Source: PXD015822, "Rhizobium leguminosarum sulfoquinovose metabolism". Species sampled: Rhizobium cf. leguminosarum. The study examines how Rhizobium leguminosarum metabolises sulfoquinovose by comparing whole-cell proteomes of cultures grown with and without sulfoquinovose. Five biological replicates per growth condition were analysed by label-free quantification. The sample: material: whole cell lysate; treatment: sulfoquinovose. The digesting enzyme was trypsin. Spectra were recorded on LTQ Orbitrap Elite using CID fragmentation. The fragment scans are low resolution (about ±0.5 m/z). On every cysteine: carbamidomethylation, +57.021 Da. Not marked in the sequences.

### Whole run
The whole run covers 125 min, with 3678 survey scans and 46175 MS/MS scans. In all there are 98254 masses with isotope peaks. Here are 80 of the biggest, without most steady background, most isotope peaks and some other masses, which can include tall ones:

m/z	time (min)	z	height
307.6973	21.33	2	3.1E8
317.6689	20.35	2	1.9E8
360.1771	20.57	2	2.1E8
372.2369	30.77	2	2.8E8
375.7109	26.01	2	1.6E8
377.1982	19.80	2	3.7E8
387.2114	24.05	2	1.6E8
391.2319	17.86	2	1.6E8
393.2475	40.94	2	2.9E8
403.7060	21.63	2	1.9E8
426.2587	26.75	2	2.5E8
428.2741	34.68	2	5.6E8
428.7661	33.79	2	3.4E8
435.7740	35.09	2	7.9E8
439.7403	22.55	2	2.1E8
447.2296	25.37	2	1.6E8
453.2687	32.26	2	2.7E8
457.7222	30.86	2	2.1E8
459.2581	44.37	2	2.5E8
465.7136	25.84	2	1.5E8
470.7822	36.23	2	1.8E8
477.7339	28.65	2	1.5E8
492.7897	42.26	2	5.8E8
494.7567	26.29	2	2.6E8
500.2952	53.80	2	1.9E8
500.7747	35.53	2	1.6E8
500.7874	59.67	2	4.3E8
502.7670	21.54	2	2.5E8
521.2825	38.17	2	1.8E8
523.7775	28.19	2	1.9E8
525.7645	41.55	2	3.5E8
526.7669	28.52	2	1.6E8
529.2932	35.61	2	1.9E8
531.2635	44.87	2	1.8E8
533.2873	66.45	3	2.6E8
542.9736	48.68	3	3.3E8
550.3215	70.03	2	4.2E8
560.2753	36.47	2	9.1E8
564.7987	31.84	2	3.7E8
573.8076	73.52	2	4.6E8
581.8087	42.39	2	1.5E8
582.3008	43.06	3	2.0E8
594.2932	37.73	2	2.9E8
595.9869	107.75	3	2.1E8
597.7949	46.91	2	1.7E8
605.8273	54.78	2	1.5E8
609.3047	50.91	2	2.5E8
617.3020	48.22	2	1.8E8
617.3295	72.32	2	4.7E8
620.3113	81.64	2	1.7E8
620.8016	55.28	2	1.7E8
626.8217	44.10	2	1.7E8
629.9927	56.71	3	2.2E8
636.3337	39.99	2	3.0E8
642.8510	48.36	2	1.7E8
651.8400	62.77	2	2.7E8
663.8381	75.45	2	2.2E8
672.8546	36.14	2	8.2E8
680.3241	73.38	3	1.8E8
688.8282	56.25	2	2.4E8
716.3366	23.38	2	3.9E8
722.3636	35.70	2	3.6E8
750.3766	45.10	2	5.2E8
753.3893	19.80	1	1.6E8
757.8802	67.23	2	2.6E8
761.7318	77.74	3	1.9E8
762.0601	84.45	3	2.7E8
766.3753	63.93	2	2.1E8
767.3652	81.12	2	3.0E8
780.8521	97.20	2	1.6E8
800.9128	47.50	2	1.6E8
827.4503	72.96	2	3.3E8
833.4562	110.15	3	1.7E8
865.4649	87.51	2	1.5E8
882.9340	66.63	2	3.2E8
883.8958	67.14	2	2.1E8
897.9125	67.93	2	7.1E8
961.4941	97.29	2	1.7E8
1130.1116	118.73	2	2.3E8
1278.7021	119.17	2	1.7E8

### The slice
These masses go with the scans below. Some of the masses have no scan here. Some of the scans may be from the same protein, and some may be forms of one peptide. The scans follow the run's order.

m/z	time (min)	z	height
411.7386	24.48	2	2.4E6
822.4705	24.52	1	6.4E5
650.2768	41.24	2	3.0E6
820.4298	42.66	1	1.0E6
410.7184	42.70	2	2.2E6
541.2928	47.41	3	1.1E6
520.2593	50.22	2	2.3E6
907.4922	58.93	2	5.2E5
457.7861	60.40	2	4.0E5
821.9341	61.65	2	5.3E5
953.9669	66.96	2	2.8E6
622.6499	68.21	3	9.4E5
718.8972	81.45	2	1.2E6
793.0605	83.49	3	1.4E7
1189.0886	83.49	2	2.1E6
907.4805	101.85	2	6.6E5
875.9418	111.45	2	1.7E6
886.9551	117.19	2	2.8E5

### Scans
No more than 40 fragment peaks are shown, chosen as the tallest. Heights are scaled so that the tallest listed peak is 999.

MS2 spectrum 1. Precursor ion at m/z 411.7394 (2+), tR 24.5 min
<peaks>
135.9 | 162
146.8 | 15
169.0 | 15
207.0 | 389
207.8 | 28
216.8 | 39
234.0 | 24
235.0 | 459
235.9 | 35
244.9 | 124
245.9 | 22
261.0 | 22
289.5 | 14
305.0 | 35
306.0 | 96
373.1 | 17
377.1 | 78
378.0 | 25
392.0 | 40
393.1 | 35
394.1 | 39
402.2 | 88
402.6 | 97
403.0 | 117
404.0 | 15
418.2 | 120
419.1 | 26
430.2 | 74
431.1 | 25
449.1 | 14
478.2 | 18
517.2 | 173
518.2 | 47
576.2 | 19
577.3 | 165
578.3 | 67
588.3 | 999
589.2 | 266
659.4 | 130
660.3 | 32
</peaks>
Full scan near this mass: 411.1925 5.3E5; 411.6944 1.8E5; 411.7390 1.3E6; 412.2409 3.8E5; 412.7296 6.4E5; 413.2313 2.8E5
Ions assigned:
- 234.0: y2+
- 305.0: y3+
- 418.2: y4+
- 517.2: y5+
- 588.3: y6+
- 659.4: y7+
- 235.0: b2+
- 306.0: b3+
- 518.2: b5+
- 207.0: a2+
- 377.1: a4+
- 402.6: p-H2O++
- 419.1: y4+ 13C
- 660.3: y7+ 13C
Best hit: YAAVIASK
P(correct): 99%
From: Enoyl-CoA hydratase domain-containing protein 3, mitochondrial (HLI17_07115, A0A7Y2R2Q4, Rhizobium laguerreae)

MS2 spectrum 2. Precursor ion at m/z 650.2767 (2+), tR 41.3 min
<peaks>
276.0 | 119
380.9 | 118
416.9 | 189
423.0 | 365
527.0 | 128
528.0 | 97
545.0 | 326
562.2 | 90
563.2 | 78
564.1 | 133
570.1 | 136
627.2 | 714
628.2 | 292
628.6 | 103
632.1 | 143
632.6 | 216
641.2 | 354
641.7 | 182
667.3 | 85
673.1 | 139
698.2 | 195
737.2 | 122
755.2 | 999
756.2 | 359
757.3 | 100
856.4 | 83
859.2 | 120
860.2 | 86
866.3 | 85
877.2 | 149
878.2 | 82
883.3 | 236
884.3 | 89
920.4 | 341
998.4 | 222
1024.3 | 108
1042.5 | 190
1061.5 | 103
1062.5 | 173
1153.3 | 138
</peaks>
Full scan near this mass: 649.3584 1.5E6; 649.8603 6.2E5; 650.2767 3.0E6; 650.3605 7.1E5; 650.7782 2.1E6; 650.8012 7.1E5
Ions assigned:
- 276.0: y2+
- 423.0: y3+
- 570.1: y4+
- 627.2: y5+
- 698.2: y6+
- 755.2: y7+
- 883.3: y8+
- 998.4: y9+
- 564.1: y10++
- 416.9: b4+
- 545.0: b5+
- 673.1: b7+
- 877.2: b9+
- 1024.3: b10+
- 1153.3: b11+
- 737.2: y7-H2O+
- 866.3: y8-NH3+
- 527.0: b5-H2O+
- 859.2: b9-H2O+
- 641.2: p-H2O++
- 628.2: y5+ 13C
- 756.2: y7+ 13C
- 878.2: b9+ 13C
- 884.3: y8+ 13C
Best hit: GDEDQGAGFFEK
P(correct): 99%
From: Enoyl-CoA hydratase domain-containing protein 3, mitochondrial (HLI17_07115, A0A7Y2R2Q4, Rhizobium laguerreae)

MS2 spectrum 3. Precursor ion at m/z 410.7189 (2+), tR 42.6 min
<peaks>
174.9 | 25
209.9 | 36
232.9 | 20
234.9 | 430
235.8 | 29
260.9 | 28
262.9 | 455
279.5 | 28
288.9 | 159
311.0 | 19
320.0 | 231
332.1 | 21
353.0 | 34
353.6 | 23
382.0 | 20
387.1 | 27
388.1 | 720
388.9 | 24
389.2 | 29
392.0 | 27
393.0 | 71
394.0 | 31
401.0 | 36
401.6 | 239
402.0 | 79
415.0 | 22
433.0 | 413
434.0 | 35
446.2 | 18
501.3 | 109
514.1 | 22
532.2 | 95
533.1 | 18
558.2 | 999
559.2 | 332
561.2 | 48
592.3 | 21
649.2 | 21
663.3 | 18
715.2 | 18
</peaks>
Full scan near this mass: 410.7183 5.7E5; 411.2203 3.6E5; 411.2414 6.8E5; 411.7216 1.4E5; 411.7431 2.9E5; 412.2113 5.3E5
Ions assigned:
- 174.9: y1+
- 288.9: y2+
- 388.1: y3+
- 501.3: y4+
- 558.2: y5+
- 262.9: b2+
- 320.0: b3+
- 433.0: b4+
- 532.2: b5+
- 415.0: b4-H2O+
- 514.1: b5-H2O+
- 234.9: a2+
- 401.6: p-H2O++
- 434.0: b4+ 13C
- 533.1: b5+ 13C
- 559.2: y5+ 13C
Best hit: DFGLVNR
P(correct): 99%
From: Enoyl-CoA hydratase domain-containing protein 3, mitochondrial (HLI17_07115, A0A7Y2R2Q4, Rhizobium laguerreae)

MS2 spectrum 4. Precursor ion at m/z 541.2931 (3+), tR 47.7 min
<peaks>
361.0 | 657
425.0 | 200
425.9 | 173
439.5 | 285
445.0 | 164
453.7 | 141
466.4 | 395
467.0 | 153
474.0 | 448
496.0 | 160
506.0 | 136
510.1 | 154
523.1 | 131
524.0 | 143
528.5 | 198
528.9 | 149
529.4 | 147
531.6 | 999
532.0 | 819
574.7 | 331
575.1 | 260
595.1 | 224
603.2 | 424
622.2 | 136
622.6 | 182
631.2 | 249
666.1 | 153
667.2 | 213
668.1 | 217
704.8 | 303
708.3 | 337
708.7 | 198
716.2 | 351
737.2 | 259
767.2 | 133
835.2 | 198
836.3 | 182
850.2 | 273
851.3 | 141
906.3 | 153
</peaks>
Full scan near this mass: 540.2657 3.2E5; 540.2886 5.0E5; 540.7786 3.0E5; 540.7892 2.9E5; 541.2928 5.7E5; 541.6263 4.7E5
Ions assigned:
- 361.0: y3+
- 474.0: y4+
- 603.2: y5+
- 716.2: y6+
- 704.8: y13++
- 906.3: b9+
- 453.7: b9++
- 510.1: b10++
- 574.7: b11++
- 631.2: b12++
Best hit: VNSLHGQGILELGER
P(correct): 80%
From: gamma-glutamyl-gamma-aminobutyrate hydrolase (A4U53_09300, A0A179B9A5, Rhizobium leguminosarum), if the peptide is right

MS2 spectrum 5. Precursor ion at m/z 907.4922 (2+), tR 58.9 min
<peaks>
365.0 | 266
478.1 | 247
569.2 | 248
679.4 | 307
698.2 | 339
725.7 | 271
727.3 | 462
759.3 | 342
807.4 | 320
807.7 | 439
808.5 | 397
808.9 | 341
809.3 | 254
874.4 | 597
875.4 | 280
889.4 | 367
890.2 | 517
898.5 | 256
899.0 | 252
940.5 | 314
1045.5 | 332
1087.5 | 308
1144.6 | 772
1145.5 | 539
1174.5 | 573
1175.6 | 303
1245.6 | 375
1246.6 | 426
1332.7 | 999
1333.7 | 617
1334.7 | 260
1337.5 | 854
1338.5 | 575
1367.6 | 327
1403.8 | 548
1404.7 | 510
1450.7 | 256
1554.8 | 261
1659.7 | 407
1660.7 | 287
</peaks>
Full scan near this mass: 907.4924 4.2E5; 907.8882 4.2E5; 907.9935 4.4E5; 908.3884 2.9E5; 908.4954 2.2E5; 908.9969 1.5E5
Ions assigned:
- 569.2: y5+
- 727.3: y7+
- 874.4: y8+
- 1087.5: y10+
- 1144.6: y11+
- 1245.6: y12+
- 1332.7: y13+
- 1403.8: y14+
- 940.5: b10+
- 1554.8: b16+
- 898.5: p-H2O++
- 875.4: y8+ 13C
- 1145.5: y11+ 13C
- 1333.7: y13+ 13C
- 1404.7: y14+ 13C
Best hit: VVVIASTGNVFSAGHDLK
P(correct): 65%
Lower-ranked matches: VVVLASTGNVFSAGHDLK, 30%
From: Enoyl-CoA hydratase domain-containing protein 3, mitochondrial (HLI17_07115, A0A7Y2R2Q4, Rhizobium laguerreae)

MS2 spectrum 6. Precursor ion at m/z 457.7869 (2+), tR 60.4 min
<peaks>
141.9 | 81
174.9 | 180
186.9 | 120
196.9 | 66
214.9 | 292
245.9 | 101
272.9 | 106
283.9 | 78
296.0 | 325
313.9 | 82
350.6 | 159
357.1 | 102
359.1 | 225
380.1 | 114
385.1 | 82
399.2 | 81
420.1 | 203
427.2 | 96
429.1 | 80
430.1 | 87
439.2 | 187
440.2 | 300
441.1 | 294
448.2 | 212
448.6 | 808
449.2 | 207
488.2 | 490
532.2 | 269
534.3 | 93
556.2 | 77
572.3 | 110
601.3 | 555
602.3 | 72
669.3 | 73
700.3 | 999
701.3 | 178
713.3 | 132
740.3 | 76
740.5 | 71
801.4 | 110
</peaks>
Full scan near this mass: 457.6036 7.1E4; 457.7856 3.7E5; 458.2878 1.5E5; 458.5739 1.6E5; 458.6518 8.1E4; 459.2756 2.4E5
Ions assigned:
- 174.9: y1+
- 245.9: y2+
- 359.1: y3+
- 488.2: y4+
- 601.3: y5+
- 700.3: y6+
- 350.6: y6++
- 801.4: y7+
- 214.9: b2+
- 313.9: b3+
- 427.2: b4+
- 556.2: b5+
- 669.3: b6+
- 740.3: b7+
- 196.9: b2-H2O+
- 296.0: b3-H2O+
- 186.9: a2+
- 448.6: p-H2O++
- 602.3: y5+ 13C
- 701.3: y6+ 13C
Best hit: LTVLELAR
P(correct): 99%
From: Short-chain dehydrogenase/reductase (A4U53_17025, A0A179BX83, Rhizobium leguminosarum)

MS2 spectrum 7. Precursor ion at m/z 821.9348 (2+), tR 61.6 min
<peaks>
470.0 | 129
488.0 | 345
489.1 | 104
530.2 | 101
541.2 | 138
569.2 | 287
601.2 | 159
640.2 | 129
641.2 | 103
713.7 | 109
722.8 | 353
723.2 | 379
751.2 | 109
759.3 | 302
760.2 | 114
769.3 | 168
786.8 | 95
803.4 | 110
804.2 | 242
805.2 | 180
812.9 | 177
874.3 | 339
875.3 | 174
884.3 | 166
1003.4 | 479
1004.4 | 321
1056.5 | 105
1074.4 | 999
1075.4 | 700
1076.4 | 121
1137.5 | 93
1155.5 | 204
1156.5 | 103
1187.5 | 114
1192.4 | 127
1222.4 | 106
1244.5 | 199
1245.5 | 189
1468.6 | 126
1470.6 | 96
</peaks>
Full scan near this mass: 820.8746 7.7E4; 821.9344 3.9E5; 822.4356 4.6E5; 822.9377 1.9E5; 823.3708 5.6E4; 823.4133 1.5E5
Ions assigned:
- 488.0: y4+
- 601.2: y5+
- 759.3: y7+
- 874.3: y8+
- 1003.4: y9+
- 1074.4: y10+
- 1187.5: y11+
- 1244.5: y12+
- 723.2: y14++
- 569.2: b6+
- 640.2: b7+
- 769.3: b8+
- 884.3: b9+
- 1155.5: b12+
- 1468.6: b15+
- 1056.5: y10-H2O+
- 713.7: y14-H2O++
- 1137.5: b12-H2O+
- 541.2: a6+
- 812.9: p-H2O++
- 489.1: y4+ 13C
- 760.2: y7+ 13C
- 875.3: y8+ 13C
- 1004.4: y9+ 13C
- 1075.4: y10+ 13C
- 1156.5: b12+ 13C
- 1245.5: y12+ 13C
Best hit: VVAEGIAEDGTIEAIR
P(correct): 99%
From: gamma-glutamyl-gamma-aminobutyrate hydrolase (A4U53_09300, A0A179B9A5, Rhizobium leguminosarum)

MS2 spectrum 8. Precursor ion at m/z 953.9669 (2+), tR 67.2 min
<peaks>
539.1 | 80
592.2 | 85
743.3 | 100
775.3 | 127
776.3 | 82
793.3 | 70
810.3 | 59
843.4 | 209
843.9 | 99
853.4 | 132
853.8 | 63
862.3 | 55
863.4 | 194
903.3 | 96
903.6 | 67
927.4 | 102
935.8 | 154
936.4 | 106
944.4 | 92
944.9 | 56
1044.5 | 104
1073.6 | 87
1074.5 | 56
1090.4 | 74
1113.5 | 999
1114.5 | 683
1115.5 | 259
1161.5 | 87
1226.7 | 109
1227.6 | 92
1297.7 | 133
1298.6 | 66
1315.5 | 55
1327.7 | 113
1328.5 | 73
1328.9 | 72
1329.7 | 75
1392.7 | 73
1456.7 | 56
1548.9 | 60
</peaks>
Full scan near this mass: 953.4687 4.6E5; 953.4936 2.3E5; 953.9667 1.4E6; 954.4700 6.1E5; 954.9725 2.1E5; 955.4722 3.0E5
Ions assigned:
- 539.1: y4+
- 743.3: y6+
- 903.3: y7+
- 1113.5: y9+
- 1226.7: y10+
- 1327.7: y11+
- 853.4: y14++
- 793.3: b7+
- 775.3: b7-H2O+
- 862.3: a8+
- 944.4: p-H2O++
- 1114.5: y9+ 13C
- 1227.6: y10+ 13C
- 1328.5: y11+ 13C
Best hit: AESYQTLPLCGFHLNR with an M+1 precursor
P(correct): 99%
From: Nucleotidyltransferase family protein (ELH90_35450, A0A7M3DJ46, Rhizobium leguminosarum)

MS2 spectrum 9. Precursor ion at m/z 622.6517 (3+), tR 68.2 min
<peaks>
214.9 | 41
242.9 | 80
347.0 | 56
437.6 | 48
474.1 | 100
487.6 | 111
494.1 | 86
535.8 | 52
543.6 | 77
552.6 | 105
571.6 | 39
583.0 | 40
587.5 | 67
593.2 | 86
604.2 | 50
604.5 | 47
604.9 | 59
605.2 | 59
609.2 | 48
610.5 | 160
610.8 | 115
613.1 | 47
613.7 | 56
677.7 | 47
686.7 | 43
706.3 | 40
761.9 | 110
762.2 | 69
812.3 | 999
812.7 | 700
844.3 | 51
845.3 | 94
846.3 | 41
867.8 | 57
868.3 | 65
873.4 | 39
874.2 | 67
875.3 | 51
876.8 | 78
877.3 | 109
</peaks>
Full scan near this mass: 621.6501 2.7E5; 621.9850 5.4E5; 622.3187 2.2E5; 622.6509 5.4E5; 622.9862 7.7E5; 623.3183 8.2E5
Ions assigned:
- 347.0: y3+
- 494.1: y4+
- 593.2: y5+
- 706.3: y6+
- 437.6: y8++
- 543.6: y10++
- 761.9: y14++
- 812.3: y15++
- 876.8: y16++
- 242.9: b2+
- 877.3: b8+
- 686.7: b13++
- 487.6: b9-H2O++
- 677.7: b13-H2O++
Best hit: LETGEIHPDPAIVFGDR
P(correct): 99%
From: gamma-glutamyl-gamma-aminobutyrate hydrolase (A4U53_09300, A0A179B9A5, Rhizobium leguminosarum)

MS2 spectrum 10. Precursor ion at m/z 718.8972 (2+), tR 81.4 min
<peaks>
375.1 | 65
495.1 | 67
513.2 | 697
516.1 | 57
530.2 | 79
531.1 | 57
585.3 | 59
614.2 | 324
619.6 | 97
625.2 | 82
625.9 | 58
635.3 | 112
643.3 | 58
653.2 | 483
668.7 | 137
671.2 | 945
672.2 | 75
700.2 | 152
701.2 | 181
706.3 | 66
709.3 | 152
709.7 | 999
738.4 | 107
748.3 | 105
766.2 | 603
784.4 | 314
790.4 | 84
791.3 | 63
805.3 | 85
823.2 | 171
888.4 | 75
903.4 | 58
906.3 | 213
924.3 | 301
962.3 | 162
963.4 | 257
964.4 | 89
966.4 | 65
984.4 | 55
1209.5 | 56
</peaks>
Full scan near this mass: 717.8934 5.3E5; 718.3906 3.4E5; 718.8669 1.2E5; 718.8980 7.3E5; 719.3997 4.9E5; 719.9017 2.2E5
Ions assigned:
- 513.2: y4+
- 614.2: y5+
- 671.2: y6+
- 784.4: y7+
- 984.4: y9+
- 653.2: b6+
- 766.2: b7+
- 823.2: b8+
- 924.3: b9+
- 495.1: y4-H2O+
- 966.4: y9-H2O+
- 635.3: b6-H2O+
- 748.3: b7-H2O+
- 805.3: b8-H2O+
- 906.3: b9-H2O+
- 625.2: a6+
- 709.7: p-H2O++
- 672.2: y6+ 13C
Best hit: AAFYSLIGTPLQR
P(correct): 90%
From: Glycosyl transferase family 2 (BMW22_17640, A0A1L3ZC89, Rhizobium leguminosarum)

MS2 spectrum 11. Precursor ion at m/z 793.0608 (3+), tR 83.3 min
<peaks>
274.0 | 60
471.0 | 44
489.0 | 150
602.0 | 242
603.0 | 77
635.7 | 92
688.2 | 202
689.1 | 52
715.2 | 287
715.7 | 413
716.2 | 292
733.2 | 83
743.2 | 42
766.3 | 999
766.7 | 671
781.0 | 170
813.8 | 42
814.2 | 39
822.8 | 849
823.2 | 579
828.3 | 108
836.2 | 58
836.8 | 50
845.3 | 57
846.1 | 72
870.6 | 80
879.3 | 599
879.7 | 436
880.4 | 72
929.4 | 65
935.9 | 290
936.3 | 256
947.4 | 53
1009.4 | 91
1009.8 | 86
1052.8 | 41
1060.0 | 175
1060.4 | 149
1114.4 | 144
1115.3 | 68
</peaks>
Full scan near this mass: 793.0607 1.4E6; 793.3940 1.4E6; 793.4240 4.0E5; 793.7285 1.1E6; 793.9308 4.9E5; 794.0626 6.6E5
Ions assigned:
- 274.0: y2+
- 688.2: y6+
- 1114.4: y10+
- 635.7: y11++
- 715.7: y12++
- 766.3: y13++
- 822.8: y14++
- 879.3: y15++
- 935.9: y16++
- 1009.4: y17++
- 1060.0: y18++
- 733.2: b6+
- 947.4: b8+
- 845.3: b14++
- 1052.8: b18++
- 813.8: y14-H2O++
- 489.0: b4-H2O+
- 602.0: b5-H2O+
- 715.2: b6-H2O+
- 828.3: b7-H2O+
- 929.4: b8-H2O+
- 836.2: b14-H2O++
- 603.0: b5-H2O+ 13C
- 689.1: y6+ 13C
- 1115.3: y10+ 13C
Best hit: EETFLLLTCRPDLTPSDDVR
P(correct): 99%
From: Nucleotidyltransferase family protein (ELH90_35450, A0A7M3DJ46, Rhizobium leguminosarum)

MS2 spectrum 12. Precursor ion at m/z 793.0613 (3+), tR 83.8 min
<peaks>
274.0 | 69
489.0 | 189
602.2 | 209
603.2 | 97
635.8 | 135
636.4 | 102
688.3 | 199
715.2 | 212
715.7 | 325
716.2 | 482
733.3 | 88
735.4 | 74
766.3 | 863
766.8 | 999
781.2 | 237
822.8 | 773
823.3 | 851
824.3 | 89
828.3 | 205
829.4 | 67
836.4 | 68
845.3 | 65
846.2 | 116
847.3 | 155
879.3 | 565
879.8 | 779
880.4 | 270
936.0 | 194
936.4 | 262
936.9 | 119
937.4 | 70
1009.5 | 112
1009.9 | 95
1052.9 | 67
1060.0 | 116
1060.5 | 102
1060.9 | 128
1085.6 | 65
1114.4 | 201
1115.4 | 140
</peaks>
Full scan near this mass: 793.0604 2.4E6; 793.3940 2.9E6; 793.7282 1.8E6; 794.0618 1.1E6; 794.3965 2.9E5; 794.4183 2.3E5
The same precursor as scan 11. Recurring here: scan 11's b18++, y2+, y6+, y10+, y11++, y13++, y17++ and y18++.
Ions assigned:
- 274.0: y2+
- 688.3: y6+
- 1114.4: y10+
- 635.8: y11++
- 716.2: y12++
- 766.8: y13++
- 823.3: y14++
- 879.8: y15++
- 936.4: y16++
- 1009.5: y17++
- 1060.0: y18++
- 733.3: b6+
- 846.2: b7+
- 845.3: b14++
- 1052.9: b18++
- 489.0: b4-H2O+
- 602.2: b5-H2O+
- 715.2: b6-H2O+
- 828.3: b7-H2O+
- 836.4: b14-H2O++
- 603.2: b5-H2O+ 13C
- 829.4: b7-H2O+ 13C
- 1115.4: y10+ 13C
Best hit: EETFLLLTCRPDLTPSDDVR
P(correct): 99%
From: Nucleotidyltransferase family protein (ELH90_35450, A0A7M3DJ46, Rhizobium leguminosarum)

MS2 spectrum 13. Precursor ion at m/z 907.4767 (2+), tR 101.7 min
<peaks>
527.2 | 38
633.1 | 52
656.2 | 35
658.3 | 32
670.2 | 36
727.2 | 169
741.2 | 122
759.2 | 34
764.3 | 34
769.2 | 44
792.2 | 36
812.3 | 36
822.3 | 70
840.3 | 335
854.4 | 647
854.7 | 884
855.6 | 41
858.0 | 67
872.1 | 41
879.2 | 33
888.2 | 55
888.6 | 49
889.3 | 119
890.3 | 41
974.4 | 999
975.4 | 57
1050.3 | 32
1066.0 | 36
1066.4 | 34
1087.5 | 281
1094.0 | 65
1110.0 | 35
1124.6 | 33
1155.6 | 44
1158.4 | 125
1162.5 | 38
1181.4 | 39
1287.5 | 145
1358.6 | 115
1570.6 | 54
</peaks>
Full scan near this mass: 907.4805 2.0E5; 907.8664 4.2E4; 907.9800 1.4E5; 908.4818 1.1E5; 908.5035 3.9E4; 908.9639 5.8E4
Ions assigned:
- 633.1: y6+
- 764.3: y7+
- 974.4: y9+
- 1087.5: y10+
- 1158.4: y11+
- 1287.5: y12+
- 1358.6: y13+
- 527.2: b6+
- 656.2: b7+
- 727.2: b8+
- 840.3: b9+
- 1050.3: b11+
- 1181.4: b12+
- 1570.6: b16+
- 812.3: a9+
- 975.4: y9+ 13C
Best hit: AVADVAEALPLMFAGNPK
P(correct): 99%
From: gamma-glutamyl-gamma-aminobutyrate hydrolase (A4U53_09300, A0A179B9A5, Rhizobium leguminosarum)

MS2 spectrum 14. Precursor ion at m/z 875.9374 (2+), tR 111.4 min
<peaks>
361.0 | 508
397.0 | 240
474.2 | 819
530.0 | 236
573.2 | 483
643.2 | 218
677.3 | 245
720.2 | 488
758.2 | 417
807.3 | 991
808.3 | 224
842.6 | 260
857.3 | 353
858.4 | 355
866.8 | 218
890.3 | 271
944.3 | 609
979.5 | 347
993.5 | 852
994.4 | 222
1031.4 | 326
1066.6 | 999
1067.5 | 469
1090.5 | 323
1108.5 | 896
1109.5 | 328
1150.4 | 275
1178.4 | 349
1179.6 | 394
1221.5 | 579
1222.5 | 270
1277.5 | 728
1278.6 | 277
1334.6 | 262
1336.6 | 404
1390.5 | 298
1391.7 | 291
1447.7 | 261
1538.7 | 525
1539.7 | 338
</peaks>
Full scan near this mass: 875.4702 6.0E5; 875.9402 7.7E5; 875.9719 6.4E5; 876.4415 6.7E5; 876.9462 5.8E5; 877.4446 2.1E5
Ions assigned:
- 361.0: y2+
- 474.2: y3+
- 573.2: y4+
- 720.2: y5+
- 807.3: y6+
- 993.5: y7+
- 1108.5: y8+
- 1221.5: y9+
- 1336.6: y10+
- 1538.7: y12+
- 530.0: b5+
- 643.2: b6+
- 758.2: b7+
- 944.3: b8+
- 1031.4: b9+
- 1178.4: b10+
- 1277.5: b11+
- 1390.5: b12+
- 397.0: b4-H2O+
- 1150.4: a10+
- 866.8: p-H2O++
- 808.3: y6+ 13C
- 994.4: y7+ 13C
- 1109.5: y8+ 13C
- 1222.5: y9+ 13C
- 1278.6: b11+ 13C
- 1391.7: b12+ 13C
- 1539.7: y12+ 13C
Best hit: IVDSDLDWSFVLWR
P(correct): 90%
From: Nucleotidyltransferase family protein (ELH90_35450, A0A7M3DJ46, Rhizobium leguminosarum)

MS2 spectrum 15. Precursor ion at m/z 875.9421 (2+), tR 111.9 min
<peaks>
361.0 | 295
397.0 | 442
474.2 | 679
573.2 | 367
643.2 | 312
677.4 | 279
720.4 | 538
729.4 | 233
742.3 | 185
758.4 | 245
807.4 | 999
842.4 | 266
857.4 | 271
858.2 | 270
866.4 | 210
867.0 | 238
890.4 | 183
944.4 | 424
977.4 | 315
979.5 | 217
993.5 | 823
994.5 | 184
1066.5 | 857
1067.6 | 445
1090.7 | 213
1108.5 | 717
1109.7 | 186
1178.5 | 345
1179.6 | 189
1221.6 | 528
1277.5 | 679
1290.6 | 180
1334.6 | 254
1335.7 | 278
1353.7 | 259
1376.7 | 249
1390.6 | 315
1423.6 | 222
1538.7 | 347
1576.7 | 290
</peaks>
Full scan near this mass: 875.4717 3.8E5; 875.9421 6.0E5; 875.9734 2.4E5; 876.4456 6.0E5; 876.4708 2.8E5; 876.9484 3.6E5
The same precursor as scan 14. Shared peaks include scan 14's y3+, y4+, y5+, y6+, y7+, y8+, y9+ and y12+.
Ions assigned:
- 361.0: y2+
- 474.2: y3+
- 573.2: y4+
- 720.4: y5+
- 807.4: y6+
- 993.5: y7+
- 1108.5: y8+
- 1221.6: y9+
- 1423.6: y11+
- 1538.7: y12+
- 643.2: b6+
- 758.4: b7+
- 944.4: b8+
- 1178.5: b10+
- 1277.5: b11+
- 1390.6: b12+
- 1576.7: b13+
- 867.0: p-H2O++
- 994.5: y7+ 13C
- 1109.7: y8+ 13C
- 1179.6: b10+ 13C
Best hit: IVDSDLDWSFVLWR
P(correct): 99%
From: Nucleotidyltransferase family protein (ELH90_35450, A0A7M3DJ46, Rhizobium leguminosarum)

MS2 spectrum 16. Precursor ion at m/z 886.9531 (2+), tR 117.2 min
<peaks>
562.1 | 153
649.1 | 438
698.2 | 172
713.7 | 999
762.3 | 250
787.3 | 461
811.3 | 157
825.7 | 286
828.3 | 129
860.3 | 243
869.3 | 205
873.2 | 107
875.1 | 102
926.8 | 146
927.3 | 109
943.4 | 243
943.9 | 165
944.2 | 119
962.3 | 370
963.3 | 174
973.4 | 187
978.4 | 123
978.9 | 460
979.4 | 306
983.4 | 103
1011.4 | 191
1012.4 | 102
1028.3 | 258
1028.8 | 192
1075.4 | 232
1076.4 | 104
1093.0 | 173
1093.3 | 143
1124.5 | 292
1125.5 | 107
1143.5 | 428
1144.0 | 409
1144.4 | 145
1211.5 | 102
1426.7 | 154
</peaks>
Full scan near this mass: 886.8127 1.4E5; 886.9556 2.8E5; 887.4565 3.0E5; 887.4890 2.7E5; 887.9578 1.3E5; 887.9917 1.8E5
Ions assigned:
- 562.1: y4+
- 649.1: y5+
- 762.3: y6+
- 962.3: y8+
- 1075.4: y9+
- 698.2: b6+
- 811.3: b7+
- 1011.4: b9+
- 1124.5: b10+
- 1211.5: b11+
- 983.4: a9+
- 963.3: y8+ 13C
- 1012.4: b9+ 13C
- 1076.4: y9+ 13C
- 1125.5: b10+ 13C
Best hit: IAVWDILAELSEEER
P(correct): 90%
From: Glycosyl transferase family 2 (BMW22_17640, A0A1L3ZC89, Rhizobium leguminosarum)

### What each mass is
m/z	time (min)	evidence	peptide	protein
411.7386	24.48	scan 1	YAAVIASK	Enoyl-CoA hydratase domain-containing protein 3, mitochondrial (A0A7Y2R2Q4)
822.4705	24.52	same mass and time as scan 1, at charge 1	YAAVIASK	Enoyl-CoA hydratase domain-containing protein 3, mitochondrial (A0A7Y2R2Q4)
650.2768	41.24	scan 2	GDEDQGAGFFEK	Enoyl-CoA hydratase domain-containing protein 3, mitochondrial (A0A7Y2R2Q4)
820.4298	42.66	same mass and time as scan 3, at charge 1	DFGLVNR	Enoyl-CoA hydratase domain-containing protein 3, mitochondrial (A0A7Y2R2Q4)
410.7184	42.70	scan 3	DFGLVNR	Enoyl-CoA hydratase domain-containing protein 3, mitochondrial (A0A7Y2R2Q4)
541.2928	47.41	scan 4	VNSLHGQGILELGER (uncertain)	gamma-glutamyl-gamma-aminobutyrate hydrolase (A0A179B9A5), if the peptide is right
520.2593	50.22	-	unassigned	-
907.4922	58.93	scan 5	VVVIASTGNVFSAGHDLK (I or L uncertain)	Enoyl-CoA hydratase domain-containing protein 3, mitochondrial (A0A7Y2R2Q4)
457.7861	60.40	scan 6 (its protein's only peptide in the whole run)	LTVLELAR	Short-chain dehydrogenase/reductase (A0A179BX83) (rests on one peptide)
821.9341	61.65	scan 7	VVAEGIAEDGTIEAIR	gamma-glutamyl-gamma-aminobutyrate hydrolase (A0A179B9A5)
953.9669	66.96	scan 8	AESYQTLPLCGFHLNR with an M+1 precursor	Nucleotidyltransferase family protein (A0A7M3DJ46)
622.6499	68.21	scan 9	LETGEIHPDPAIVFGDR	gamma-glutamyl-gamma-aminobutyrate hydrolase (A0A179B9A5)
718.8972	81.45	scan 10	AAFYSLIGTPLQR	Glycosyl transferase family 2 (A0A1L3ZC89)
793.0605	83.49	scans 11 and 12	EETFLLLTCRPDLTPSDDVR	Nucleotidyltransferase family protein (A0A7M3DJ46)
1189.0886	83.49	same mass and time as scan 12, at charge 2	EETFLLLTCRPDLTPSDDVR	Nucleotidyltransferase family protein (A0A7M3DJ46)
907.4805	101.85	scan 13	AVADVAEALPLMFAGNPK	gamma-glutamyl-gamma-aminobutyrate hydrolase (A0A179B9A5)
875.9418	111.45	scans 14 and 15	IVDSDLDWSFVLWR	Nucleotidyltransferase family protein (A0A7M3DJ46)
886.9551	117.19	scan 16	IAVWDILAELSEEER	Glycosyl transferase family 2 (A0A1L3ZC89)

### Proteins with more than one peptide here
- Scans 1, 2, 3 and 5: 4 peptides of Enoyl-CoA hydratase domain-containing protein 3, mitochondrial (HLI17_07115, A0A7Y2R2Q4, Rhizobium laguerreae). These scans cover residues 63-80, 87-98, 191-197 and 211-218 of its 276 residues.
- Scans 7, 9 and 13: 3 peptides of gamma-glutamyl-gamma-aminobutyrate hydrolase (A4U53_09300, A0A179B9A5, Rhizobium leguminosarum). These scans cover residues 31-48, 145-161 and 198-213 of its 256 residues. Scan 4 may belong here too.
- Scans 8, 11, 12, 14 and 15: 3 peptides of Nucleotidyltransferase family protein (ELH90_35450, A0A7M3DJ46, Rhizobium leguminosarum). These scans cover residues 7-26 and 30-59 of its 371 residues.
- Scans 10 and 16: 2 peptides of Glycosyl transferase family 2 (BMW22_17640, A0A1L3ZC89, Rhizobium leguminosarum). These scans cover residues 141-155 and 250-262 of its 285 residues.